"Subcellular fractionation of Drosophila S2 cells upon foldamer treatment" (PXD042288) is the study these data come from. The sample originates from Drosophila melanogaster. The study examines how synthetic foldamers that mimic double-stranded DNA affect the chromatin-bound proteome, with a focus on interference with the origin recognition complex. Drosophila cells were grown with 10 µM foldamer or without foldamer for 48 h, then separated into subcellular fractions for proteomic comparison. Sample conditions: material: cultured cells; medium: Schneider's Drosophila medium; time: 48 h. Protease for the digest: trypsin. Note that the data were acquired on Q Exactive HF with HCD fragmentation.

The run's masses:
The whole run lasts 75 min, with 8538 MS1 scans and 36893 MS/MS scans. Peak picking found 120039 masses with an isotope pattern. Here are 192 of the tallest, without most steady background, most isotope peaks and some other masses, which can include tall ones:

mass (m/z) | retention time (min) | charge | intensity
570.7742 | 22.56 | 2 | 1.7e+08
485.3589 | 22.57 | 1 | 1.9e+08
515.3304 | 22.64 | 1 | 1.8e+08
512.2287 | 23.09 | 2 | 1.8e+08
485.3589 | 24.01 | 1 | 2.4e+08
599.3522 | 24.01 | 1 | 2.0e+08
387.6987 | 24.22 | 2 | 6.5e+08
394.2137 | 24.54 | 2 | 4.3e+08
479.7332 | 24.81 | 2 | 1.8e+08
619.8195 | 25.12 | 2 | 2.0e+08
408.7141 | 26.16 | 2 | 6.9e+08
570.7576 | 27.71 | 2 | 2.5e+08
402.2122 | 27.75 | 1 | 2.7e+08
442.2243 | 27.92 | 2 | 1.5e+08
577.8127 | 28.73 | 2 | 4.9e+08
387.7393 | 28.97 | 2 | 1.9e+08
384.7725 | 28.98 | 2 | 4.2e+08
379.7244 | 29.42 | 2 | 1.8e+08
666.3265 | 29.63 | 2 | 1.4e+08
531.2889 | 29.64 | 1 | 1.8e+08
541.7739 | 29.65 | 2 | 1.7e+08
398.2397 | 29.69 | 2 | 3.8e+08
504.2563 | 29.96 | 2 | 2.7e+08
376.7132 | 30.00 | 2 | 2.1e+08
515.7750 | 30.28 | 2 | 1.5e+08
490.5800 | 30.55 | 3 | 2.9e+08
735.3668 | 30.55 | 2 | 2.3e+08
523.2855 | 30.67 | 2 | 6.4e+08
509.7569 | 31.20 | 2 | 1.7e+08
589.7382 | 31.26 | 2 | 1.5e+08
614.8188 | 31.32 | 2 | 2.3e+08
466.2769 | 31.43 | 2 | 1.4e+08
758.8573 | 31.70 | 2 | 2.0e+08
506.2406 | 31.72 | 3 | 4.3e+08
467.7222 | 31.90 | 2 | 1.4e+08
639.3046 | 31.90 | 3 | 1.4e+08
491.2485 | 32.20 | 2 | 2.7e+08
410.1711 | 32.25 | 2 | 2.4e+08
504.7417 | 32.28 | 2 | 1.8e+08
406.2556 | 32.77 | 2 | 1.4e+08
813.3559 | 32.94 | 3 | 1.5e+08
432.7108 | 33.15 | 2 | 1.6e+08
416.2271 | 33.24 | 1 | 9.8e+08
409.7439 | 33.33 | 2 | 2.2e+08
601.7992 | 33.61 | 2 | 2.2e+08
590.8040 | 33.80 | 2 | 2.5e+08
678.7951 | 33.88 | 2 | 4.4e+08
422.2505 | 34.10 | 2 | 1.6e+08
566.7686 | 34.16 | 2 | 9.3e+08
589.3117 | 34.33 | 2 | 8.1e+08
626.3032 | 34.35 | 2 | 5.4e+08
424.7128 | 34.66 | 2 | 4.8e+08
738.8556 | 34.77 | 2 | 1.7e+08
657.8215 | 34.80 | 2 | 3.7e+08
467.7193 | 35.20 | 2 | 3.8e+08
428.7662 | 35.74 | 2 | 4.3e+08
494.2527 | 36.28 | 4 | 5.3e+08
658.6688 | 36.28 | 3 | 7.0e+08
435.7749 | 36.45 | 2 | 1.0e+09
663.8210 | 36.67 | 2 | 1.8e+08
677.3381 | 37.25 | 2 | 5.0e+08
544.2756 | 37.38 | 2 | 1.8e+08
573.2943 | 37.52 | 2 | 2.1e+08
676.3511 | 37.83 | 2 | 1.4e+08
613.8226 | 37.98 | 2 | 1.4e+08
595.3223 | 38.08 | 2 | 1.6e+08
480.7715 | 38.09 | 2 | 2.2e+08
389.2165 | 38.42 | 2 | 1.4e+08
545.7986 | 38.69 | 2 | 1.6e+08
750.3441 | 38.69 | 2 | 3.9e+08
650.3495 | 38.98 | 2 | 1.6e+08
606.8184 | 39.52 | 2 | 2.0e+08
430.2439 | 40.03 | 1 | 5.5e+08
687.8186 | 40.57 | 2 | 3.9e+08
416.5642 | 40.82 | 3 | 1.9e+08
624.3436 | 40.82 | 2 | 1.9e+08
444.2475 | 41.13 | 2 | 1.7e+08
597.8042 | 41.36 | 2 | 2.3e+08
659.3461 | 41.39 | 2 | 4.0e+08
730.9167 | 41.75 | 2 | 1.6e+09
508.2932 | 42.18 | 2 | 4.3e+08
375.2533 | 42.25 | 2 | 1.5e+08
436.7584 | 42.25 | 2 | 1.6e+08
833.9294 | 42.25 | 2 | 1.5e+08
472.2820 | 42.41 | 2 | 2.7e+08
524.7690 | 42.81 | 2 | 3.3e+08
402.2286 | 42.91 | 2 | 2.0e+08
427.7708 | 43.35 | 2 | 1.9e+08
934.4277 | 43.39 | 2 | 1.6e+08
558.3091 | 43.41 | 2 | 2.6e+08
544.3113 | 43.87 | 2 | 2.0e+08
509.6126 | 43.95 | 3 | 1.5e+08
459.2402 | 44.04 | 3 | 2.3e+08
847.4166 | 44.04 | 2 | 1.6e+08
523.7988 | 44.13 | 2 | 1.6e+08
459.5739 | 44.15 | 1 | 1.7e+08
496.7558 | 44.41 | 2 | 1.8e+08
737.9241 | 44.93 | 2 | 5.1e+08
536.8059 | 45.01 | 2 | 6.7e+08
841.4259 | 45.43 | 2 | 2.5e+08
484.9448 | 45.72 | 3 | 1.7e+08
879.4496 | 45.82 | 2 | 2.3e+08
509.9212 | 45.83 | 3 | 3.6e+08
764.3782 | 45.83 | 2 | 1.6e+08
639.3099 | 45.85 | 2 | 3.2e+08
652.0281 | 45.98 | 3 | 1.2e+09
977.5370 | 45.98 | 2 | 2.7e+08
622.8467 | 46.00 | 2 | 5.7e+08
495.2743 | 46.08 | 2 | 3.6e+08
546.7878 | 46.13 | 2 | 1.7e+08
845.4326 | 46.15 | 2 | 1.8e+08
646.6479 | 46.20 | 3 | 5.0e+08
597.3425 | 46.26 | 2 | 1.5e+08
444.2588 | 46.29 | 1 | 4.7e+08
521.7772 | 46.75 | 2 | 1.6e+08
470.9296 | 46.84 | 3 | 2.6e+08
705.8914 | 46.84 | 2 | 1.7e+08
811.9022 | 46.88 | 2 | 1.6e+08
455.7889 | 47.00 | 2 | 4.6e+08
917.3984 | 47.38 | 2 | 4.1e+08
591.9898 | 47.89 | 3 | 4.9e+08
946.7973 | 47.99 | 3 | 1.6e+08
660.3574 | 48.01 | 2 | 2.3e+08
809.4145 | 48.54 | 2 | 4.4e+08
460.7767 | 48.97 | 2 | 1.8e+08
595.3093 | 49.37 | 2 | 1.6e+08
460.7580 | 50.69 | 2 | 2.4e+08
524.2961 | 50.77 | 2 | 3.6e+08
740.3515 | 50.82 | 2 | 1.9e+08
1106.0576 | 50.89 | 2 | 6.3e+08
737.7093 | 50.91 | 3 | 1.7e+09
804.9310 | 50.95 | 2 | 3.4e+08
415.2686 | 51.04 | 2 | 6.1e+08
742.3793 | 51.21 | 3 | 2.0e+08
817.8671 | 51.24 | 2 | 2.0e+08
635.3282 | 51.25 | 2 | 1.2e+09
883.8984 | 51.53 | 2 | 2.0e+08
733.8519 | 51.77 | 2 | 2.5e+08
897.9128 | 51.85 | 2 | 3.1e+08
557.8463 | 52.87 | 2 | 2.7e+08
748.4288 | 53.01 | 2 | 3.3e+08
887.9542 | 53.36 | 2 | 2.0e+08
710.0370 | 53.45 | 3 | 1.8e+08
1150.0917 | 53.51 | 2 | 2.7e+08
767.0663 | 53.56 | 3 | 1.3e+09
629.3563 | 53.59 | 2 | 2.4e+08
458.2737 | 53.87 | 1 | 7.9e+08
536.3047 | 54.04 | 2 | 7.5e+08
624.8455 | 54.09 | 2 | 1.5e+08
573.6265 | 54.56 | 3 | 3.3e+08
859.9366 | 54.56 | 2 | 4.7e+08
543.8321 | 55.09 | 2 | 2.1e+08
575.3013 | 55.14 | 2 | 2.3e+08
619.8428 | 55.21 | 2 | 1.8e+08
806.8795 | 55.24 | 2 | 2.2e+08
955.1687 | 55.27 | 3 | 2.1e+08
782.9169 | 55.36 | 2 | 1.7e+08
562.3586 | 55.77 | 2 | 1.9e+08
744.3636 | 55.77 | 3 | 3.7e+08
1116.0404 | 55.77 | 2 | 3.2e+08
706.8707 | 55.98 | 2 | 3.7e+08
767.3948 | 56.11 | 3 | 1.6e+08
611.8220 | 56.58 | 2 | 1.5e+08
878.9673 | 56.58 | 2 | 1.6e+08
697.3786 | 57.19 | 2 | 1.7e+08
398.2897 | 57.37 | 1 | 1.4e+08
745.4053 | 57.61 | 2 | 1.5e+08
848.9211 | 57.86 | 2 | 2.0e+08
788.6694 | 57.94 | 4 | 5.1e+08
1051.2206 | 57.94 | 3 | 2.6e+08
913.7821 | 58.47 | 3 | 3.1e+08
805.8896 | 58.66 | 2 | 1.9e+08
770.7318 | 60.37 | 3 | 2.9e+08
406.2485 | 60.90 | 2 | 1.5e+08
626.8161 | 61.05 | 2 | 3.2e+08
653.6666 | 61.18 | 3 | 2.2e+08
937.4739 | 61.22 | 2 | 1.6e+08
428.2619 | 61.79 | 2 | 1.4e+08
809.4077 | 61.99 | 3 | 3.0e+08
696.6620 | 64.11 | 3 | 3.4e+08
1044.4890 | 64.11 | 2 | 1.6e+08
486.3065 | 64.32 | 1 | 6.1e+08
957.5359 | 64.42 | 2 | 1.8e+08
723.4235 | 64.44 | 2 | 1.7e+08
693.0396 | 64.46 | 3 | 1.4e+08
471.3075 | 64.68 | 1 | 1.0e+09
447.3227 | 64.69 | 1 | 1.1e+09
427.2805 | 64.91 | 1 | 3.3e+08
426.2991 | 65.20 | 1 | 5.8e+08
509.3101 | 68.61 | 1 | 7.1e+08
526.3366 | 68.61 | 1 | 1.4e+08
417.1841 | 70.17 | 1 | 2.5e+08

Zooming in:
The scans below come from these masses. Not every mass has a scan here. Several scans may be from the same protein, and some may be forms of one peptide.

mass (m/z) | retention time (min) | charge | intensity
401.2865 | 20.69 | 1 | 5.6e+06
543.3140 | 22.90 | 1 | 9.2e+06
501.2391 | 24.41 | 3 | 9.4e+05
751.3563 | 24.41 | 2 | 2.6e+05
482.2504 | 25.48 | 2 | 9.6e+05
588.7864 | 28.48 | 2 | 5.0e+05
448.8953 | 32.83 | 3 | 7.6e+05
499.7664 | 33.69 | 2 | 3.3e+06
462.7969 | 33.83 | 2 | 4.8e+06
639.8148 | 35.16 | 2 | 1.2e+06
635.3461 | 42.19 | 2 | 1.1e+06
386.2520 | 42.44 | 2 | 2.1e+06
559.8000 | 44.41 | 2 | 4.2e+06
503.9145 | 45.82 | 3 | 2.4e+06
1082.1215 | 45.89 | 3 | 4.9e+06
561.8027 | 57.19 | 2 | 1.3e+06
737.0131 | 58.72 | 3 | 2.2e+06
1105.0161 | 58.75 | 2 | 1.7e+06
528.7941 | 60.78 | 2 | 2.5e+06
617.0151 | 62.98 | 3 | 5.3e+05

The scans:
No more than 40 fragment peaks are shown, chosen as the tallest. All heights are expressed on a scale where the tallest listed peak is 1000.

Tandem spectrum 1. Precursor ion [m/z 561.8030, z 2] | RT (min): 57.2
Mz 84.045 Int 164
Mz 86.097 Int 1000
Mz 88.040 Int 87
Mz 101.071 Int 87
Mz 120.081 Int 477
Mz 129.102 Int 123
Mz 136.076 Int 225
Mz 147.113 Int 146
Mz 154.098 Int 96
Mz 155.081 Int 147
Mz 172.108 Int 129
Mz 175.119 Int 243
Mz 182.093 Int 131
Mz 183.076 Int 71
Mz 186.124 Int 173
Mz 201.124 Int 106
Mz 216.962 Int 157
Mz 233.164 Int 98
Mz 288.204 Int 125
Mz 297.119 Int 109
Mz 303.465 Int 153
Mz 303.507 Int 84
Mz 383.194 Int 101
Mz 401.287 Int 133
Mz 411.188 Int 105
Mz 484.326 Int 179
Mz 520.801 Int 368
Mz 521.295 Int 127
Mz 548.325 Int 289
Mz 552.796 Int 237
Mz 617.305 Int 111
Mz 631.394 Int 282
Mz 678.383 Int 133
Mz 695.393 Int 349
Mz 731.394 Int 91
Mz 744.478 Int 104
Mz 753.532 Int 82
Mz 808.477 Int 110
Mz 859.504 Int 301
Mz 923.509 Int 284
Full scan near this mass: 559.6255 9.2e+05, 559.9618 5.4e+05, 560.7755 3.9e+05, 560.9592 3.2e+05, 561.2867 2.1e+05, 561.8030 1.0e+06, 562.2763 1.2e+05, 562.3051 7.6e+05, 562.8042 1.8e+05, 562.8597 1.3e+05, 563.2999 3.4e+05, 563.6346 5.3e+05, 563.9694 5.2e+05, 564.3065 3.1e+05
Marked peaks: 175.119 y1+ +R; 288.204 y2+ +I; 401.287 y3+ +L; 548.325 y4+ +M(+15.99); 695.393 y5+ +F; 808.477 y6+ +L; 923.509 y7+ +D; 484.326 y4-CH4SO+; 631.394 y5-CH4SO+; 744.478 y6-CH4SO+; 859.504 y7-CH4SO+; 182.093 b2-H2O+; 183.076 b2-NH3+; 297.119 b3-H2O+; 411.188 b4-NH3+; 101.071 a1+; 172.108 a2+; 552.796 prec-H2O++; 84.045 immonium Q-NH3; 86.097 immonium L/I; 88.040 immonium D; 120.081 immonium F
Suggested sequence: QADLFM(+15.99)LIR (prob. 0.99)
From: GH01248p (CG5275, Q9VCY2)

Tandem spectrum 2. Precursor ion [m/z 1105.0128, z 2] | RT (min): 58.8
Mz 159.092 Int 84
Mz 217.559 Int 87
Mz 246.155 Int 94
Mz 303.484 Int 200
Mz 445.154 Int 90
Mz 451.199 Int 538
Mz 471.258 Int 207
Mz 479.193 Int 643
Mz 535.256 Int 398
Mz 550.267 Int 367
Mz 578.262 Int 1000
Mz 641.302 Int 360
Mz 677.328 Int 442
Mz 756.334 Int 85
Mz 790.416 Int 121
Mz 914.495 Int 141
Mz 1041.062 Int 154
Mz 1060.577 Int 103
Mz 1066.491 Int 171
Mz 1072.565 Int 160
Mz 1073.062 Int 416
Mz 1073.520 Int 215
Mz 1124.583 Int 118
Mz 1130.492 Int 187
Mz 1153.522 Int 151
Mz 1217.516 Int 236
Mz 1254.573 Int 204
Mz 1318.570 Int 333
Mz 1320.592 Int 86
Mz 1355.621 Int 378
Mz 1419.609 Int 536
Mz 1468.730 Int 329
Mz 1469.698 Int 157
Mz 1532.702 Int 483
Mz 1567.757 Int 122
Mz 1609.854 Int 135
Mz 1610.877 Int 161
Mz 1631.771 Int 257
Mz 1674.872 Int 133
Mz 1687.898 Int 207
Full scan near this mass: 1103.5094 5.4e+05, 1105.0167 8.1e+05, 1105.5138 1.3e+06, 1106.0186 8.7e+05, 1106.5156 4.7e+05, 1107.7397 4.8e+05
Marked peaks: 246.155 y2+ +AR; 641.302 y5+ +HEE; 756.334 y6+ +D; 1130.492 y10+; 1217.516 y11+ +S; 1318.570 y12+ +T; 1419.609 y13+ +T; 1532.702 y14+ +L; 1631.771 y15+ +V; 479.193 b4+; 578.262 b5+ +V; 677.328 b6+ +V; 790.416 b7+ +L; 1066.491 y10-CH4SO+; 1153.522 y11-CH4SO+; 1254.573 y12-CH4SO+; 1355.621 y13-CH4SO+; 451.199 a4+; 550.267 a5+
Suggested sequence: (-17.03)-QFGYVVLTTSGGIM(+15.99)DHEEAR (prob. 0.99)
From: Small ribosomal subunit protein uS8A (RpS15Aa, P48149) (or a close relative)

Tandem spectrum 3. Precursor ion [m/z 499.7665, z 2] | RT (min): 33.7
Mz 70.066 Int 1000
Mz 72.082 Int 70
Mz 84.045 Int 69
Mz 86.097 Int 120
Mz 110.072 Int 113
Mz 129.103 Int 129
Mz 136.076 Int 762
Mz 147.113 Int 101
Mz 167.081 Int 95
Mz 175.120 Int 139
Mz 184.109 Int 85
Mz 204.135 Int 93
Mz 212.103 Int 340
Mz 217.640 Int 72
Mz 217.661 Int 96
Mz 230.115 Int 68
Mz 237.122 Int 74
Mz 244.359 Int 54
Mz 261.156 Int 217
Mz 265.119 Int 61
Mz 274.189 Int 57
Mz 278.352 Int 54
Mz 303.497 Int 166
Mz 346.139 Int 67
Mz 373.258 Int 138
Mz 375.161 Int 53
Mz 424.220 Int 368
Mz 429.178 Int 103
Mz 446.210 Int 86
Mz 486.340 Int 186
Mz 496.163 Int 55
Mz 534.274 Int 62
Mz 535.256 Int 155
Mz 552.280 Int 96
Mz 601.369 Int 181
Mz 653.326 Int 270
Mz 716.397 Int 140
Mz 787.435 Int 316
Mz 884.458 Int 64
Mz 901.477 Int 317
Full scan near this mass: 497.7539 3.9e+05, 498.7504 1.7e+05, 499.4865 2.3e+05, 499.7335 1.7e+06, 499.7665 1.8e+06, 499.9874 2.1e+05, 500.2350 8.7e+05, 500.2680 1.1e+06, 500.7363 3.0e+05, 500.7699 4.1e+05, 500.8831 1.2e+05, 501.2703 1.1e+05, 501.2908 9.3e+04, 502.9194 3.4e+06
Marked peaks: 175.120 y1+ +R; 274.189 y2+ +V; 373.258 y3+ +V; 486.340 y4+ +I; 601.369 y5+ +D; 716.397 y6+ +D; 787.435 y7+ +A; 901.477 y8+ +N; 212.103 b2+ +PN; 884.458 y8-NH3+; 184.109 a2+; 70.066 immonium P; 72.082 immonium V; 86.097 immonium L/I
Suggested sequence: PNADDIVVR (prob. 0.99)
From: aralkylamine N-acetyltransferase (CG15766, Q4V6K3)

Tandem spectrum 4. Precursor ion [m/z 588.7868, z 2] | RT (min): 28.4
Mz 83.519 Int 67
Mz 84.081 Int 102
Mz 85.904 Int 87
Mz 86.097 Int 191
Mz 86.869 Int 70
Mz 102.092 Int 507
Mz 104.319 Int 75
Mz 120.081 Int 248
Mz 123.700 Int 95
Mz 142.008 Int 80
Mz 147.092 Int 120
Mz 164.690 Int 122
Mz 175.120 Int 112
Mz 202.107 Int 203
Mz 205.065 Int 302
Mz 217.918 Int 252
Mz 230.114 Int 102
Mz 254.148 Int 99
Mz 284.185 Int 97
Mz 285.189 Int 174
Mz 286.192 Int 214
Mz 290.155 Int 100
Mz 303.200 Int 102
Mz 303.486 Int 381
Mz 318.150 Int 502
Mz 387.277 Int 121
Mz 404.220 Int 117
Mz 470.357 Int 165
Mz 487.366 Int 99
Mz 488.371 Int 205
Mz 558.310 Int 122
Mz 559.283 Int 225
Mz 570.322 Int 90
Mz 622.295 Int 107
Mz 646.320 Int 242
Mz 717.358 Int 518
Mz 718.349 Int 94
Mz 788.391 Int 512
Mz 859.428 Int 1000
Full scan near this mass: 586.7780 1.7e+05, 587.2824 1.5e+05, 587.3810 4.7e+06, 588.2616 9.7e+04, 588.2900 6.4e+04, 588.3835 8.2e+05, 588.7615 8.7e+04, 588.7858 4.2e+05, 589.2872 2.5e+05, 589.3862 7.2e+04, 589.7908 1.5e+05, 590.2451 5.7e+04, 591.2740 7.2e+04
Marked peaks: 175.120 y1+ +R; 559.283 y5+; 646.320 y6+ +S; 717.358 y7+ +A; 788.391 y8+ +A; 859.428 y9+ +A; 205.065 b2+ +M(+15.99)G; 318.150 b3+ +L; 290.155 a3+; 230.114 internal AAS; 86.097 immonium L/I
Suggested sequence: M(+15.99)GLAAASPSAER (prob. 0.99)
From: HECT and RLD domain containing E3 ubiquitin ligase 4, isoform C (Herc4, E8NHA2)

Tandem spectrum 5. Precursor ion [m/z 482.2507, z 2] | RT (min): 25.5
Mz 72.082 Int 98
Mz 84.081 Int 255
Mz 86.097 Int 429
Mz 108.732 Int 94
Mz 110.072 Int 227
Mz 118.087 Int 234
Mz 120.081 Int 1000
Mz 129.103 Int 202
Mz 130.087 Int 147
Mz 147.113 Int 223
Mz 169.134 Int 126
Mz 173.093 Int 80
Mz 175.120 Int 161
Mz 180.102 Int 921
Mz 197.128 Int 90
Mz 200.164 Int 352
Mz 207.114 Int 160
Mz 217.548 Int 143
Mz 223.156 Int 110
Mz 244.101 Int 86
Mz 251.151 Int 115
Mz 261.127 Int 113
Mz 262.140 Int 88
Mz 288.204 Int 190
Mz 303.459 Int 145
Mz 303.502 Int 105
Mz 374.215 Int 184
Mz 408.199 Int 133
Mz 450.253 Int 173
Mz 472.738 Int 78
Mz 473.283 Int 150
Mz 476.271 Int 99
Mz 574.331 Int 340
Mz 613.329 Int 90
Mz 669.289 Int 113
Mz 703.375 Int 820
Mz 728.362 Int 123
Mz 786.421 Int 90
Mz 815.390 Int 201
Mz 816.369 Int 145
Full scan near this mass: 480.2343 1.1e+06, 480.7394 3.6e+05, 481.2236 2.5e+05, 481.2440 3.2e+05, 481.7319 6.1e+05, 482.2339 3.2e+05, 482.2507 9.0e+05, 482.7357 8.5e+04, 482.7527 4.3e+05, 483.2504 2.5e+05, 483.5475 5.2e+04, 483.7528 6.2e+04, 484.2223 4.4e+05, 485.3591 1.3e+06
Marked peaks: 175.120 y1+ +R; 374.215 y3+ +AQ; 473.283 y4+ +V; 574.331 y5+ +T; 703.375 y6+ +E; 261.127 b2+ +LM(+15.99); 197.128 b2-CH4SO+; 450.253 prec-CH4SO++; 72.082 immonium V; 86.097 immonium L/I
Suggested sequence: LM(+15.99)ETVAQR (prob. 0.99)
From: aralkylamine N-acetyltransferase (CG15766, Q4V6K3)

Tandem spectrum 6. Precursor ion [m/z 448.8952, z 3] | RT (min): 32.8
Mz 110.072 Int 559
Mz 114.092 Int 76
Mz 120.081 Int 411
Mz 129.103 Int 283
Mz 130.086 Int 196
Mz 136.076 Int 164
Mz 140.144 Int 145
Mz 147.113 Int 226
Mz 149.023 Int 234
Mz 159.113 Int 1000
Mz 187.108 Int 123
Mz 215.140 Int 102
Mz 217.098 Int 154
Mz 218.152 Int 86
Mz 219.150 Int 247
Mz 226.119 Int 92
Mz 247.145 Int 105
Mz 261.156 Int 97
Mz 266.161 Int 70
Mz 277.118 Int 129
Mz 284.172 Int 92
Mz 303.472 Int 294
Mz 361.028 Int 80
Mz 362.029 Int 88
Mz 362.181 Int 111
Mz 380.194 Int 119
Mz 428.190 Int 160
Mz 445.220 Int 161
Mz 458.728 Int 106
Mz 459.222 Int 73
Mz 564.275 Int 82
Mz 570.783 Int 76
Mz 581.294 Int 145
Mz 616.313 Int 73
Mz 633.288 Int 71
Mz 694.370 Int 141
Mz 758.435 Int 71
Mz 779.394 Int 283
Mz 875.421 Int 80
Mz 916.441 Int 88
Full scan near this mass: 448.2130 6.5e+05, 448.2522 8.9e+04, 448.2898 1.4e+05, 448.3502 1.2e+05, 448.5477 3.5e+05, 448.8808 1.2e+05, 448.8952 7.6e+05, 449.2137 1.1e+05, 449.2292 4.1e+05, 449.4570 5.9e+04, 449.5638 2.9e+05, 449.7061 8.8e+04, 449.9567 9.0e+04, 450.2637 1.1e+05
Marked peaks: 147.113 y1+ +K; 284.172 y2+ +H; 616.313 y5+ +NAF; 779.394 y6+ +Y; 916.441 y7+ +H; 458.728 y7++; 187.108 b2+ +SV; 129.103 y1-H2O+; 130.086 y1-NH3+; 266.161 y2-H2O+; 570.783 y9-H2O++; 159.113 a2+; 362.181 internal ELH-H2O; 380.194 internal ELH; 110.072 immonium H; 120.081 immonium F; 136.076 immonium Y
Suggested sequence: SVELHYNAFHK (prob. 0.99)
From: HECT and RLD domain containing E3 ubiquitin ligase 4, isoform C (Herc4, E8NHA2)

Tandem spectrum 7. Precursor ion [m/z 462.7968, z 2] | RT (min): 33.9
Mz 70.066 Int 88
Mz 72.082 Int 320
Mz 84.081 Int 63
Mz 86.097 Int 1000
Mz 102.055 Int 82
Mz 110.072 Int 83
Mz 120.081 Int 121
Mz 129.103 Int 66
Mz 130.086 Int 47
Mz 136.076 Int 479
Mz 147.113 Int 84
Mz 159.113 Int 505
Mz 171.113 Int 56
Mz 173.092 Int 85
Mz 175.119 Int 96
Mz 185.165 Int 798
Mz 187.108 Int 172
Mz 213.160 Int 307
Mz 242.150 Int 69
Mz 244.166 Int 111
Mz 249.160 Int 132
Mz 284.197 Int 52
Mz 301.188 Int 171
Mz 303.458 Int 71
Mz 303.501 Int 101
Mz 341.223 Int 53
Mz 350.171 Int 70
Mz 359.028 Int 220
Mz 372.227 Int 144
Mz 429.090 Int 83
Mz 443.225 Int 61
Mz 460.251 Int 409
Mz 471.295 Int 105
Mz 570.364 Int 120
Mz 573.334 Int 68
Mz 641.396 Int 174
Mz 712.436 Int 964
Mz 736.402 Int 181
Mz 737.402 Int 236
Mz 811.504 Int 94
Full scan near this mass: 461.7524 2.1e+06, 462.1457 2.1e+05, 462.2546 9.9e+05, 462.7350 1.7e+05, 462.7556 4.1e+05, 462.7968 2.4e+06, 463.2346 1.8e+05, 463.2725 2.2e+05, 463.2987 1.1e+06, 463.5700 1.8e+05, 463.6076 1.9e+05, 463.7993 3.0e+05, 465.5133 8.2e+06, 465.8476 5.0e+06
Marked peaks: 147.113 y1+ +K; 244.166 y2+ +P; 301.188 y3+ +G; 372.227 y4+ +A; 471.295 y5+ +V; 570.364 y6+ +V; 641.396 y7+ +A; 712.436 y8+ +A; 811.504 y9+ +V; 213.160 b2+ +IV; 284.197 b3+ +A; 129.103 y1-H2O+; 130.086 y1-NH3+; 185.165 a2+; 171.113 internal VA; 242.150 internal VAA; 70.066 immonium P; 72.082 immonium V; 84.081 immonium K-NH3; 86.097 immonium L/I
Suggested sequence: IVAAVVAGPK (prob. 0.99)
From: aralkylamine N-acetyltransferase (CG15766, Q4V6K3)

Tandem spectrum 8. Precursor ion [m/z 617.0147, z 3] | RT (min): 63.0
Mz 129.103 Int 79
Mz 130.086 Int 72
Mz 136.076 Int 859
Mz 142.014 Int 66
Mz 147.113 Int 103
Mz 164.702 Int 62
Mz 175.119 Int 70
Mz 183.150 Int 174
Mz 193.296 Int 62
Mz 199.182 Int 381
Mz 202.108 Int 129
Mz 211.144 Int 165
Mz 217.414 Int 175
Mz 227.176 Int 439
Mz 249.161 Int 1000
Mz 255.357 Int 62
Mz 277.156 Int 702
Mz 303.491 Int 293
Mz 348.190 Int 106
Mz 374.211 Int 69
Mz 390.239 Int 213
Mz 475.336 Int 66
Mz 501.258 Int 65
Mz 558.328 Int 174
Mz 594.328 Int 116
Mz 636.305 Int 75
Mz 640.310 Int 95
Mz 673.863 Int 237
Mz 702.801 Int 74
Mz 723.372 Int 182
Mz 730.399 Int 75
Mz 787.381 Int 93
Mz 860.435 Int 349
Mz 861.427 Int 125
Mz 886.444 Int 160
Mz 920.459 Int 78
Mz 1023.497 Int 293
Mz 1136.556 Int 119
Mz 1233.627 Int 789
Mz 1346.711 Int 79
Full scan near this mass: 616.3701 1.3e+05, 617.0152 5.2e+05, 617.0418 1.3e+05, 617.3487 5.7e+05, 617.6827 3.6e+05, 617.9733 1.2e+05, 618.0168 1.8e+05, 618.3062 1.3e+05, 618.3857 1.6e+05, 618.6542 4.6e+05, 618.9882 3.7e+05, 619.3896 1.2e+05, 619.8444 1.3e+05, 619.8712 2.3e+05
Marked peaks: 147.113 y1+ +K; 348.190 y3+ +NS; 594.328 y5+ +FV; 723.372 y6+ +E; 860.435 y7+ +H; 1023.497 y8+ +Y; 1233.627 y10+ +PL; 1346.711 y11+ +L; 673.863 y11++; 730.399 y12++ +L; 277.156 b2+ +LY; 390.239 b3+ +L; 129.103 y1-H2O+; 130.086 y1-NH3+; 249.161 a2+; 183.150 internal LP-CO; 199.182 internal LL-CO; 211.144 internal LP; 227.176 internal LL; 374.211 internal PLY; 640.310 internal PLYHE; 787.381 internal PLYHEF; 136.076 immonium Y
Suggested sequence: LYLLLPLYHEFVNSK (prob. 0.99)
From: HECT and RLD domain containing E3 ubiquitin ligase 4, isoform C (Herc4, E8NHA2)

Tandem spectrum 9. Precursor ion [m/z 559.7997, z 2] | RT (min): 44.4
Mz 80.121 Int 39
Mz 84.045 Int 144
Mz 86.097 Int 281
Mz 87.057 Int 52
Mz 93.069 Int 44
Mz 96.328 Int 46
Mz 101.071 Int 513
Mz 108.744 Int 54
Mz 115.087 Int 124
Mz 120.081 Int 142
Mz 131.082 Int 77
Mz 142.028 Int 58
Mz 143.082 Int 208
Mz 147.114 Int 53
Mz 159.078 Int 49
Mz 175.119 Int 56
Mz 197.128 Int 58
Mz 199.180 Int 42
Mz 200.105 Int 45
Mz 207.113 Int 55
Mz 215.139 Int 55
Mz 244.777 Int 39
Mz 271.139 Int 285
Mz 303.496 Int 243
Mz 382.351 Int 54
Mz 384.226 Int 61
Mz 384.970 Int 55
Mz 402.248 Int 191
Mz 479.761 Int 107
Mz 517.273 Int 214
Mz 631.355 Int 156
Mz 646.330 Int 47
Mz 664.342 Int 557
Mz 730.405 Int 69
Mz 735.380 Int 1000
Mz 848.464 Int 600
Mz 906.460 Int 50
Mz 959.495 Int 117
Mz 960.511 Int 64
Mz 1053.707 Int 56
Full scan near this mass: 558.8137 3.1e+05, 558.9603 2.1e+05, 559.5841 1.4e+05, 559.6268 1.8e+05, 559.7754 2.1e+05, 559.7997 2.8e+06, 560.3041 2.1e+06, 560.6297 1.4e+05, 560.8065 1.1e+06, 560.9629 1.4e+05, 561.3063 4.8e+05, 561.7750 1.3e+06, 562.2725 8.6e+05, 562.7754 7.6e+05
Marked peaks: 175.119 y1+ +R; 402.248 y3+ +NL; 517.273 y4+ +D; 664.342 y5+ +F; 735.380 y6+ +A; 848.464 y7+ +L; 143.082 b2+ +AA; 271.139 b3+ +Q; 384.226 b4+ +L; 646.330 y5-H2O+; 959.495 y8-NH3+; 479.761 y8-H2O++; 115.087 a2+; 200.105 internal AQ; 84.045 immonium Q-NH3; 86.097 immonium L/I; 87.057 immonium N; 101.071 immonium Q; 120.081 immonium F
Suggested sequence: AAQLAFDNLR (prob. 0.99)
From: HECT and RLD domain containing E3 ubiquitin ligase 4, isoform C (Herc4, E8NHA2)

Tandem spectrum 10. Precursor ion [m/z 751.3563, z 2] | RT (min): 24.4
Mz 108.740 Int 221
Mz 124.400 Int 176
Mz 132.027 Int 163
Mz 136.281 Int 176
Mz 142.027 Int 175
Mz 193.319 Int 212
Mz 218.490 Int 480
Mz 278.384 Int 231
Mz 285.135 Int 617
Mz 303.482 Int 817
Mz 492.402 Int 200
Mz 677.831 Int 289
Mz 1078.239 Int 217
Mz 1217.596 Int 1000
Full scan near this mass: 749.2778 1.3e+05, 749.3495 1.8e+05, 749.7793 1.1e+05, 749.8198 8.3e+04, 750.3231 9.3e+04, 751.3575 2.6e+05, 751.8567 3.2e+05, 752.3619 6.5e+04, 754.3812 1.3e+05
Marked peaks: 1217.596 y12+; 677.831 y13++ +H; 285.135 b2+ +FH
Suggested sequence: FHGEEAEDAGGVRK (prob. 0.60)
From: HECT and RLD domain containing E3 ubiquitin ligase 4, isoform C (Herc4, E8NHA2), if the peptide is right

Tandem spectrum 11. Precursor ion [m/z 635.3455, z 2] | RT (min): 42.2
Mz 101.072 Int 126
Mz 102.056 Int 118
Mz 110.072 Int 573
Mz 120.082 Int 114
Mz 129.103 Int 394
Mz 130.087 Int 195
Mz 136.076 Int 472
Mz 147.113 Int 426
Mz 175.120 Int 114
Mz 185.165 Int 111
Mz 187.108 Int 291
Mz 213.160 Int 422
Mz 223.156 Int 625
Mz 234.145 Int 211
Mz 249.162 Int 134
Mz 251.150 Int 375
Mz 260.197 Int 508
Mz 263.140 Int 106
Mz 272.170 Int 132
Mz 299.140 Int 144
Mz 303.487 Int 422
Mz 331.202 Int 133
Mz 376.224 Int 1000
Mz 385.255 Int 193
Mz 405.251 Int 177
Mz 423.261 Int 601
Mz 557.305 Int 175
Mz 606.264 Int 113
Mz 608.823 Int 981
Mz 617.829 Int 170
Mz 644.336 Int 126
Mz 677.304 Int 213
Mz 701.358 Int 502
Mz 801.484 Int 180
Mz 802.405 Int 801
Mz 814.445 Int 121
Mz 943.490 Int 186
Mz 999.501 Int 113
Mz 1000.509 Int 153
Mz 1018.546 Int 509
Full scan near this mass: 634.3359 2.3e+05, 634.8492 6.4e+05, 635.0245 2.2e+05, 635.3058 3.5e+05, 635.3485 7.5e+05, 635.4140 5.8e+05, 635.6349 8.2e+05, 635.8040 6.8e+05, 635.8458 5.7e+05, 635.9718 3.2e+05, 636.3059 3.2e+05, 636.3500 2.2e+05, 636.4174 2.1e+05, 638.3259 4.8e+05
Marked peaks: 147.113 y1+ +K; 234.145 y2+ +S; 1018.546 y10+; 251.150 b2+ +HI; 129.103 y1-H2O+; 130.087 y1-NH3+; 557.305 y11-H2O++; 223.156 a2+; 102.056 immonium E; 110.072 immonium H
Suggested sequence: HIGALDSLVESK isolated at M+1 (prob. 0.60)
From: GH05617p (Dmel\CG5783, Q9VJ98), if the peptide is right

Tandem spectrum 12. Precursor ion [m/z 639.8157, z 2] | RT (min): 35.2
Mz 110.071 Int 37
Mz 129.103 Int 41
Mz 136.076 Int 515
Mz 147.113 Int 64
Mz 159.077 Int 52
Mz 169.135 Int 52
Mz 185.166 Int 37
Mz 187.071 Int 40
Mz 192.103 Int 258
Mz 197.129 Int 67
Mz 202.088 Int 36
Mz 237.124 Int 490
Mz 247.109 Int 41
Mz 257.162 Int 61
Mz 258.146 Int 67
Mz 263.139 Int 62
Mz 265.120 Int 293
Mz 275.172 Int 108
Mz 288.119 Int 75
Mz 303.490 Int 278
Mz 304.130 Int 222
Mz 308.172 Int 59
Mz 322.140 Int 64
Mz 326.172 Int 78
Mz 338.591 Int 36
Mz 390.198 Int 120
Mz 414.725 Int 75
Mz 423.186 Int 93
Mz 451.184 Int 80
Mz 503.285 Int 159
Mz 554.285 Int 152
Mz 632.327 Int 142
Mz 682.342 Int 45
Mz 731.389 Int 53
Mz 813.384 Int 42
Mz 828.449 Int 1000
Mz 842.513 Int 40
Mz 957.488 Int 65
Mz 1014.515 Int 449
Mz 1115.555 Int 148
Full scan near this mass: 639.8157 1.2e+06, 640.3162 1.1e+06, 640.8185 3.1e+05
Marked peaks: 147.113 y1+ +K; 275.172 y2+ +Q; 390.198 y3+ +D; 503.285 y4+ +L; 632.327 y5+ +E; 731.389 y6+ +V; 828.449 y7+ +P; 414.725 y7++; 957.488 y8+ +E; 1014.515 y9+ +G; 1115.555 y10+ +T; 265.120 b2+ +YT; 322.140 b3+ +G; 451.184 b4+ +E; 129.103 y1-H2O+; 257.162 y2-H2O+; 258.146 y2-NH3+; 247.109 b2-H2O+; 304.130 b3-H2O+; 237.124 a2+; 423.186 a4+; 159.077 internal TG; 169.135 internal PV-CO; 187.071 internal GE; 197.129 internal PV; 288.119 internal TGE; 326.172 internal EPV; 554.285 internal PVELD; 682.342 internal PVELDQ; 136.076 immonium Y
Suggested sequence: YTGEPVELDQK (prob. 0.99)
From: GH01248p (CG5275, Q9VCY2)

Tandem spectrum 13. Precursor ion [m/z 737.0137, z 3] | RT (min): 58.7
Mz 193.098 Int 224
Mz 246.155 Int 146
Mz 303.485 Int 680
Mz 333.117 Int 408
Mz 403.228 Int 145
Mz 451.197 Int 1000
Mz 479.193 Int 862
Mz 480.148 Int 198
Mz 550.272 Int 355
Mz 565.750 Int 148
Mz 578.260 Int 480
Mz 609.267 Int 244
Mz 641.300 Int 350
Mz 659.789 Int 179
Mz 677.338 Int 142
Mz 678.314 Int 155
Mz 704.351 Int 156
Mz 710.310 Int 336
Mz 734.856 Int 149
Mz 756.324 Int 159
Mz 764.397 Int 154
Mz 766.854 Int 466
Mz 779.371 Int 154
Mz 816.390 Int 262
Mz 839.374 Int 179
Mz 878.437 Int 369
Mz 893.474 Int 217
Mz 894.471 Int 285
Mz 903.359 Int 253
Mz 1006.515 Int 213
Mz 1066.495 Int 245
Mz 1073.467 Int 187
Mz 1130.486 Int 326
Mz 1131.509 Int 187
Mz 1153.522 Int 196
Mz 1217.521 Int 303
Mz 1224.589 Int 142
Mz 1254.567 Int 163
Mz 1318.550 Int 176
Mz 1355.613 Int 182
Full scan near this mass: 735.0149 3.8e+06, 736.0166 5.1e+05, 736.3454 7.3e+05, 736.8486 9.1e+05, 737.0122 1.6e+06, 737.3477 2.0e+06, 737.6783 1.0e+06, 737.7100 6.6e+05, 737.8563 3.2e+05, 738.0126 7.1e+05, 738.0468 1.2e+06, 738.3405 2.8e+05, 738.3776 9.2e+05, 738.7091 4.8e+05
The same neutral mass as scan 2, at another charge and at about the same time. Shared peaks include scan 2's b5+, b6+, y2+, y5+, y6+, y10+, y11+ and y12+.
Marked peaks: 246.155 y2+ +AR; 641.300 y5+ +HEE; 756.324 y6+ +D; 903.359 y7+ +M(+15.99); 1073.467 y9+ +GI; 1130.486 y10+ +G; 565.750 y10++; 1217.521 y11+ +S; 609.267 y11++; 1318.550 y12+ +T; 659.789 y12++; 710.310 y13++ +T; 766.854 y14++ +L; 816.390 y15++ +V; 479.193 b4+; 578.260 b5+ +V; 677.338 b6+ +V; 1066.495 y10-CH4SO+; 1153.522 y11-CH4SO+; 1254.567 y12-CH4SO+; 1355.613 y13-CH4SO+; 678.314 y13-CH4SO++; 734.856 y14-CH4SO++; 451.197 a4+
Suggested sequence: (-17.03)-QFGYVVLTTSGGIM(+15.99)DHEEAR (prob. 0.99)
From: Small ribosomal subunit protein uS8A (RpS15Aa, P48149) (or a close relative)

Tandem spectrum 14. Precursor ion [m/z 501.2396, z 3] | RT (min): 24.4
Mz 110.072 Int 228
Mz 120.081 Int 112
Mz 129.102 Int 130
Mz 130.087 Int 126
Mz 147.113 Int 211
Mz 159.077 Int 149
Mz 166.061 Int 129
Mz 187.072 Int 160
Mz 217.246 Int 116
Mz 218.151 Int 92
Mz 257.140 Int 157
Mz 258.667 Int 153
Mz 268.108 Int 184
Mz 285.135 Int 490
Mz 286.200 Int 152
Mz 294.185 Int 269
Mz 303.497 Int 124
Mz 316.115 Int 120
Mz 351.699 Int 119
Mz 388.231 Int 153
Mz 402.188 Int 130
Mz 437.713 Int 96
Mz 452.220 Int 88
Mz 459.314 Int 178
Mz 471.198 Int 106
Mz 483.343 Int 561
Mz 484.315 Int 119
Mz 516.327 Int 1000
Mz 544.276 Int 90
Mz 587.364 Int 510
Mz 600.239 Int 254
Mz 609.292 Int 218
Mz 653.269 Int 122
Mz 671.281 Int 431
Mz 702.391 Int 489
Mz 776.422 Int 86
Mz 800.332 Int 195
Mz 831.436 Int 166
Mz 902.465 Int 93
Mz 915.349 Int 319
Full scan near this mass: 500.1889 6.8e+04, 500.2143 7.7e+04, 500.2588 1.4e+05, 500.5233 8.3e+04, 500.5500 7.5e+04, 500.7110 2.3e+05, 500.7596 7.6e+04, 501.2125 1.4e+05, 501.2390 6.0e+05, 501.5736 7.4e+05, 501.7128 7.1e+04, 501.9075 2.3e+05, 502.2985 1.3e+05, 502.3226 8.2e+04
Marked peaks: 147.113 y1+ +K; 516.327 y5+; 258.667 y5++; 587.364 y6+ +A; 294.185 y6++; 702.391 y7+ +D; 351.699 y7++; 831.436 y8+ +E; 902.465 y9+ +A; 609.292 y12++ +GEE; 452.220 y13+++ +H; 285.135 b2+ +FH; 471.198 b4+ +GE; 600.239 b5+ +E; 671.281 b6+ +A; 915.349 b8+ +ED; 129.102 y1-H2O+; 130.087 y1-NH3+; 653.269 b6-H2O+; 257.140 a2+; 159.077 internal GE-CO; 187.072 internal GE; 316.115 internal GEE; 110.072 immonium H; 120.081 immonium F
Suggested sequence: FHGEEAEDAGGVRK (prob. 0.99)
From: HECT and RLD domain containing E3 ubiquitin ligase 4, isoform C (Herc4, E8NHA2)

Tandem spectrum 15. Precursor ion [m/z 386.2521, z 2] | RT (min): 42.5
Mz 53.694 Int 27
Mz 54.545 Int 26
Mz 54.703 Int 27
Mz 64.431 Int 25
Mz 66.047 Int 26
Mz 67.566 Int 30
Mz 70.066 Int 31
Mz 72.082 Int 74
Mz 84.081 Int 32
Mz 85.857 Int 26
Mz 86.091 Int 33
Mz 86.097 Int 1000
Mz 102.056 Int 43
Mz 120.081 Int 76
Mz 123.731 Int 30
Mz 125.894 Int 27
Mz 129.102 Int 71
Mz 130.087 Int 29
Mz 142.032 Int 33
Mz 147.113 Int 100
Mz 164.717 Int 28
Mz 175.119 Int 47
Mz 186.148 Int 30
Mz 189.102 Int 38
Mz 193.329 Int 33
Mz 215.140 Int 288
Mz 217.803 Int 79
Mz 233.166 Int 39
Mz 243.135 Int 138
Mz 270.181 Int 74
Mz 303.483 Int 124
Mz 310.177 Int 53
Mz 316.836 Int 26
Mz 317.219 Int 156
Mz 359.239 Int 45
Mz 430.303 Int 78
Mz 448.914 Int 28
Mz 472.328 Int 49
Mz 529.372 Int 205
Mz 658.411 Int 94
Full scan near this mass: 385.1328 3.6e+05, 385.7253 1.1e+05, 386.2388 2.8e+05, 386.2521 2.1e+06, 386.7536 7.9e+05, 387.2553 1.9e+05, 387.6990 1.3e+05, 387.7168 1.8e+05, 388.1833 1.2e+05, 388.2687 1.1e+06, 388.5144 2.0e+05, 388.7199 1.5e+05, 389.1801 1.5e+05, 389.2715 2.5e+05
Marked peaks: 147.113 y1+ +K; 317.219 y3+ +GL; 430.303 y4+ +I; 529.372 y5+ +V; 658.411 y6+ +E; 243.135 b2+ +LE; 129.102 y1-H2O+; 130.087 y1-NH3+; 215.140 a2+; 270.181 internal VIG; 72.082 immonium V; 84.081 immonium K-NH3; 86.097 immonium L/I; 102.056 immonium E
Suggested sequence: LEVIGLK (prob. 0.98)
From: GH05617p (Dmel\CG5783, Q9VJ98)

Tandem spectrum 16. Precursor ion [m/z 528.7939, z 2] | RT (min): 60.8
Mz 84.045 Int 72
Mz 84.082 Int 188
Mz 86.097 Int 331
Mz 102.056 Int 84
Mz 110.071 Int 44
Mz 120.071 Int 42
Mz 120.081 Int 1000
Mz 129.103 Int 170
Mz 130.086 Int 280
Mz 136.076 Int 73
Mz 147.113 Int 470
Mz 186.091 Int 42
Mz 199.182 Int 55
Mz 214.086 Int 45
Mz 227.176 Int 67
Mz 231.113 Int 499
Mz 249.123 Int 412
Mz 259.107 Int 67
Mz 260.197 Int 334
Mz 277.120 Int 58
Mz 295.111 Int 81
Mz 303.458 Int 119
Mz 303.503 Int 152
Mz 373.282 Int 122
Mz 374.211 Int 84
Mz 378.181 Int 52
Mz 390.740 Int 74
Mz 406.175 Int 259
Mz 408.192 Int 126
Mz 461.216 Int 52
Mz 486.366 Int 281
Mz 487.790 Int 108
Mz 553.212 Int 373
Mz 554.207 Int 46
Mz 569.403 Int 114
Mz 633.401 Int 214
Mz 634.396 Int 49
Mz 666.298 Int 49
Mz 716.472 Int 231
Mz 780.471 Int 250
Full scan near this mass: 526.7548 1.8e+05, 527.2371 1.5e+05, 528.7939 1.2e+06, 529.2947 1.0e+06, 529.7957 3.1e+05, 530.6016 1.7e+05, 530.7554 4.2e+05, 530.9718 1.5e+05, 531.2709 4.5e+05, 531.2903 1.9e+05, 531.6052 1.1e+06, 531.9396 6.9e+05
Marked peaks: 147.113 y1+ +K; 260.197 y2+ +L; 373.282 y3+ +L; 486.366 y4+ +L; 633.401 y5+ +M(+15.99); 780.471 y6+ +F; 390.740 y6++; 277.120 b2+ +EF; 129.103 y1-H2O+; 130.086 y1-NH3+; 569.403 y5-CH4SO+; 716.472 y6-CH4SO+; 259.107 b2-H2O+; 406.175 b3-H2O+; 553.212 b4-H2O+; 666.298 b5-H2O+; 102.056 a1+; 249.123 a2+; 199.182 internal LL-CO; 227.176 internal LL; 295.111 internal FM(+15.99); 374.211 internal M(+15.99)LL; 84.045 immonium E-H2O; 84.082 immonium K-NH3; 86.097 immonium L/I; 120.081 immonium F
Suggested sequence: EFFM(+15.99)LLLK (prob. 0.99)
From: HECT and RLD domain containing E3 ubiquitin ligase 4, isoform C (Herc4, E8NHA2)

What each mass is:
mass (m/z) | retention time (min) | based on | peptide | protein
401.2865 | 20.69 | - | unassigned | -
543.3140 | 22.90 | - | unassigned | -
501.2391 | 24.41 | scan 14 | FHGEEAEDAGGVRK | Herc4
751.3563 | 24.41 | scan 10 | FHGEEAEDAGGVRK (uncertain) | Herc4, if the peptide is right
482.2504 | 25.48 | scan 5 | LM(+15.99)ETVAQR | aralkylamine N-acetyltransferase (Q4V6K3)
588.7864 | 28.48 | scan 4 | M(+15.99)GLAAASPSAER | Herc4
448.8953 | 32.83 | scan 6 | SVELHYNAFHK | Herc4
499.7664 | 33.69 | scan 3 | PNADDIVVR | aralkylamine N-acetyltransferase (Q4V6K3)
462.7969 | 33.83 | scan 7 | IVAAVVAGPK | aralkylamine N-acetyltransferase (Q4V6K3)
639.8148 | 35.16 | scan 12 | YTGEPVELDQK | GH01248p (Q9VCY2)
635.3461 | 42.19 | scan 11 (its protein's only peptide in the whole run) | HIGALDSLVESK isolated at M+1 (uncertain) | GH05617p (Q9VJ98), if the peptide is right (rests on one peptide)
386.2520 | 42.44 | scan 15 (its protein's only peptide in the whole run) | LEVIGLK | GH05617p (Q9VJ98) (rests on one peptide)
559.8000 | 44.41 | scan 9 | AAQLAFDNLR | Herc4
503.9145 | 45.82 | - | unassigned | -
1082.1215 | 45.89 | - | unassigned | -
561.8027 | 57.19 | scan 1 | QADLFM(+15.99)LIR | GH01248p (Q9VCY2)
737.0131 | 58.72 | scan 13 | (-17.03)-QFGYVVLTTSGGIM(+15.99)DHEEAR | RpS15Aa (or a close relative)
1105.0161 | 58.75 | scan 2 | (-17.03)-QFGYVVLTTSGGIM(+15.99)DHEEAR | RpS15Aa (or a close relative)
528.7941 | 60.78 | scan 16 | EFFM(+15.99)LLLK | Herc4
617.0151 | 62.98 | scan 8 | LYLLLPLYHEFVNSK | Herc4

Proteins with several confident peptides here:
- Scans 1 and 12: 2 peptides of GH01248p (CG5275, Q9VCY2). These scans cover residues 169-179 and 203-211 of its 291 residues.
- Scans 3, 5 and 7: 3 peptides of aralkylamine N-acetyltransferase (CG15766, Q4V6K3). These scans cover residues 4-12, 71-80 and 146-153 of its 222 residues.
- Scans 4, 6, 8, 9, 14 and 16: 6 peptides of HECT and RLD domain containing E3 ubiquitin ligase 4, isoform C (Herc4, E8NHA2). These scans cover residues 476-485, 520-534, 589-600, 748-769 and 914-924 of its 1062 residues. Scan 10 may belong here too.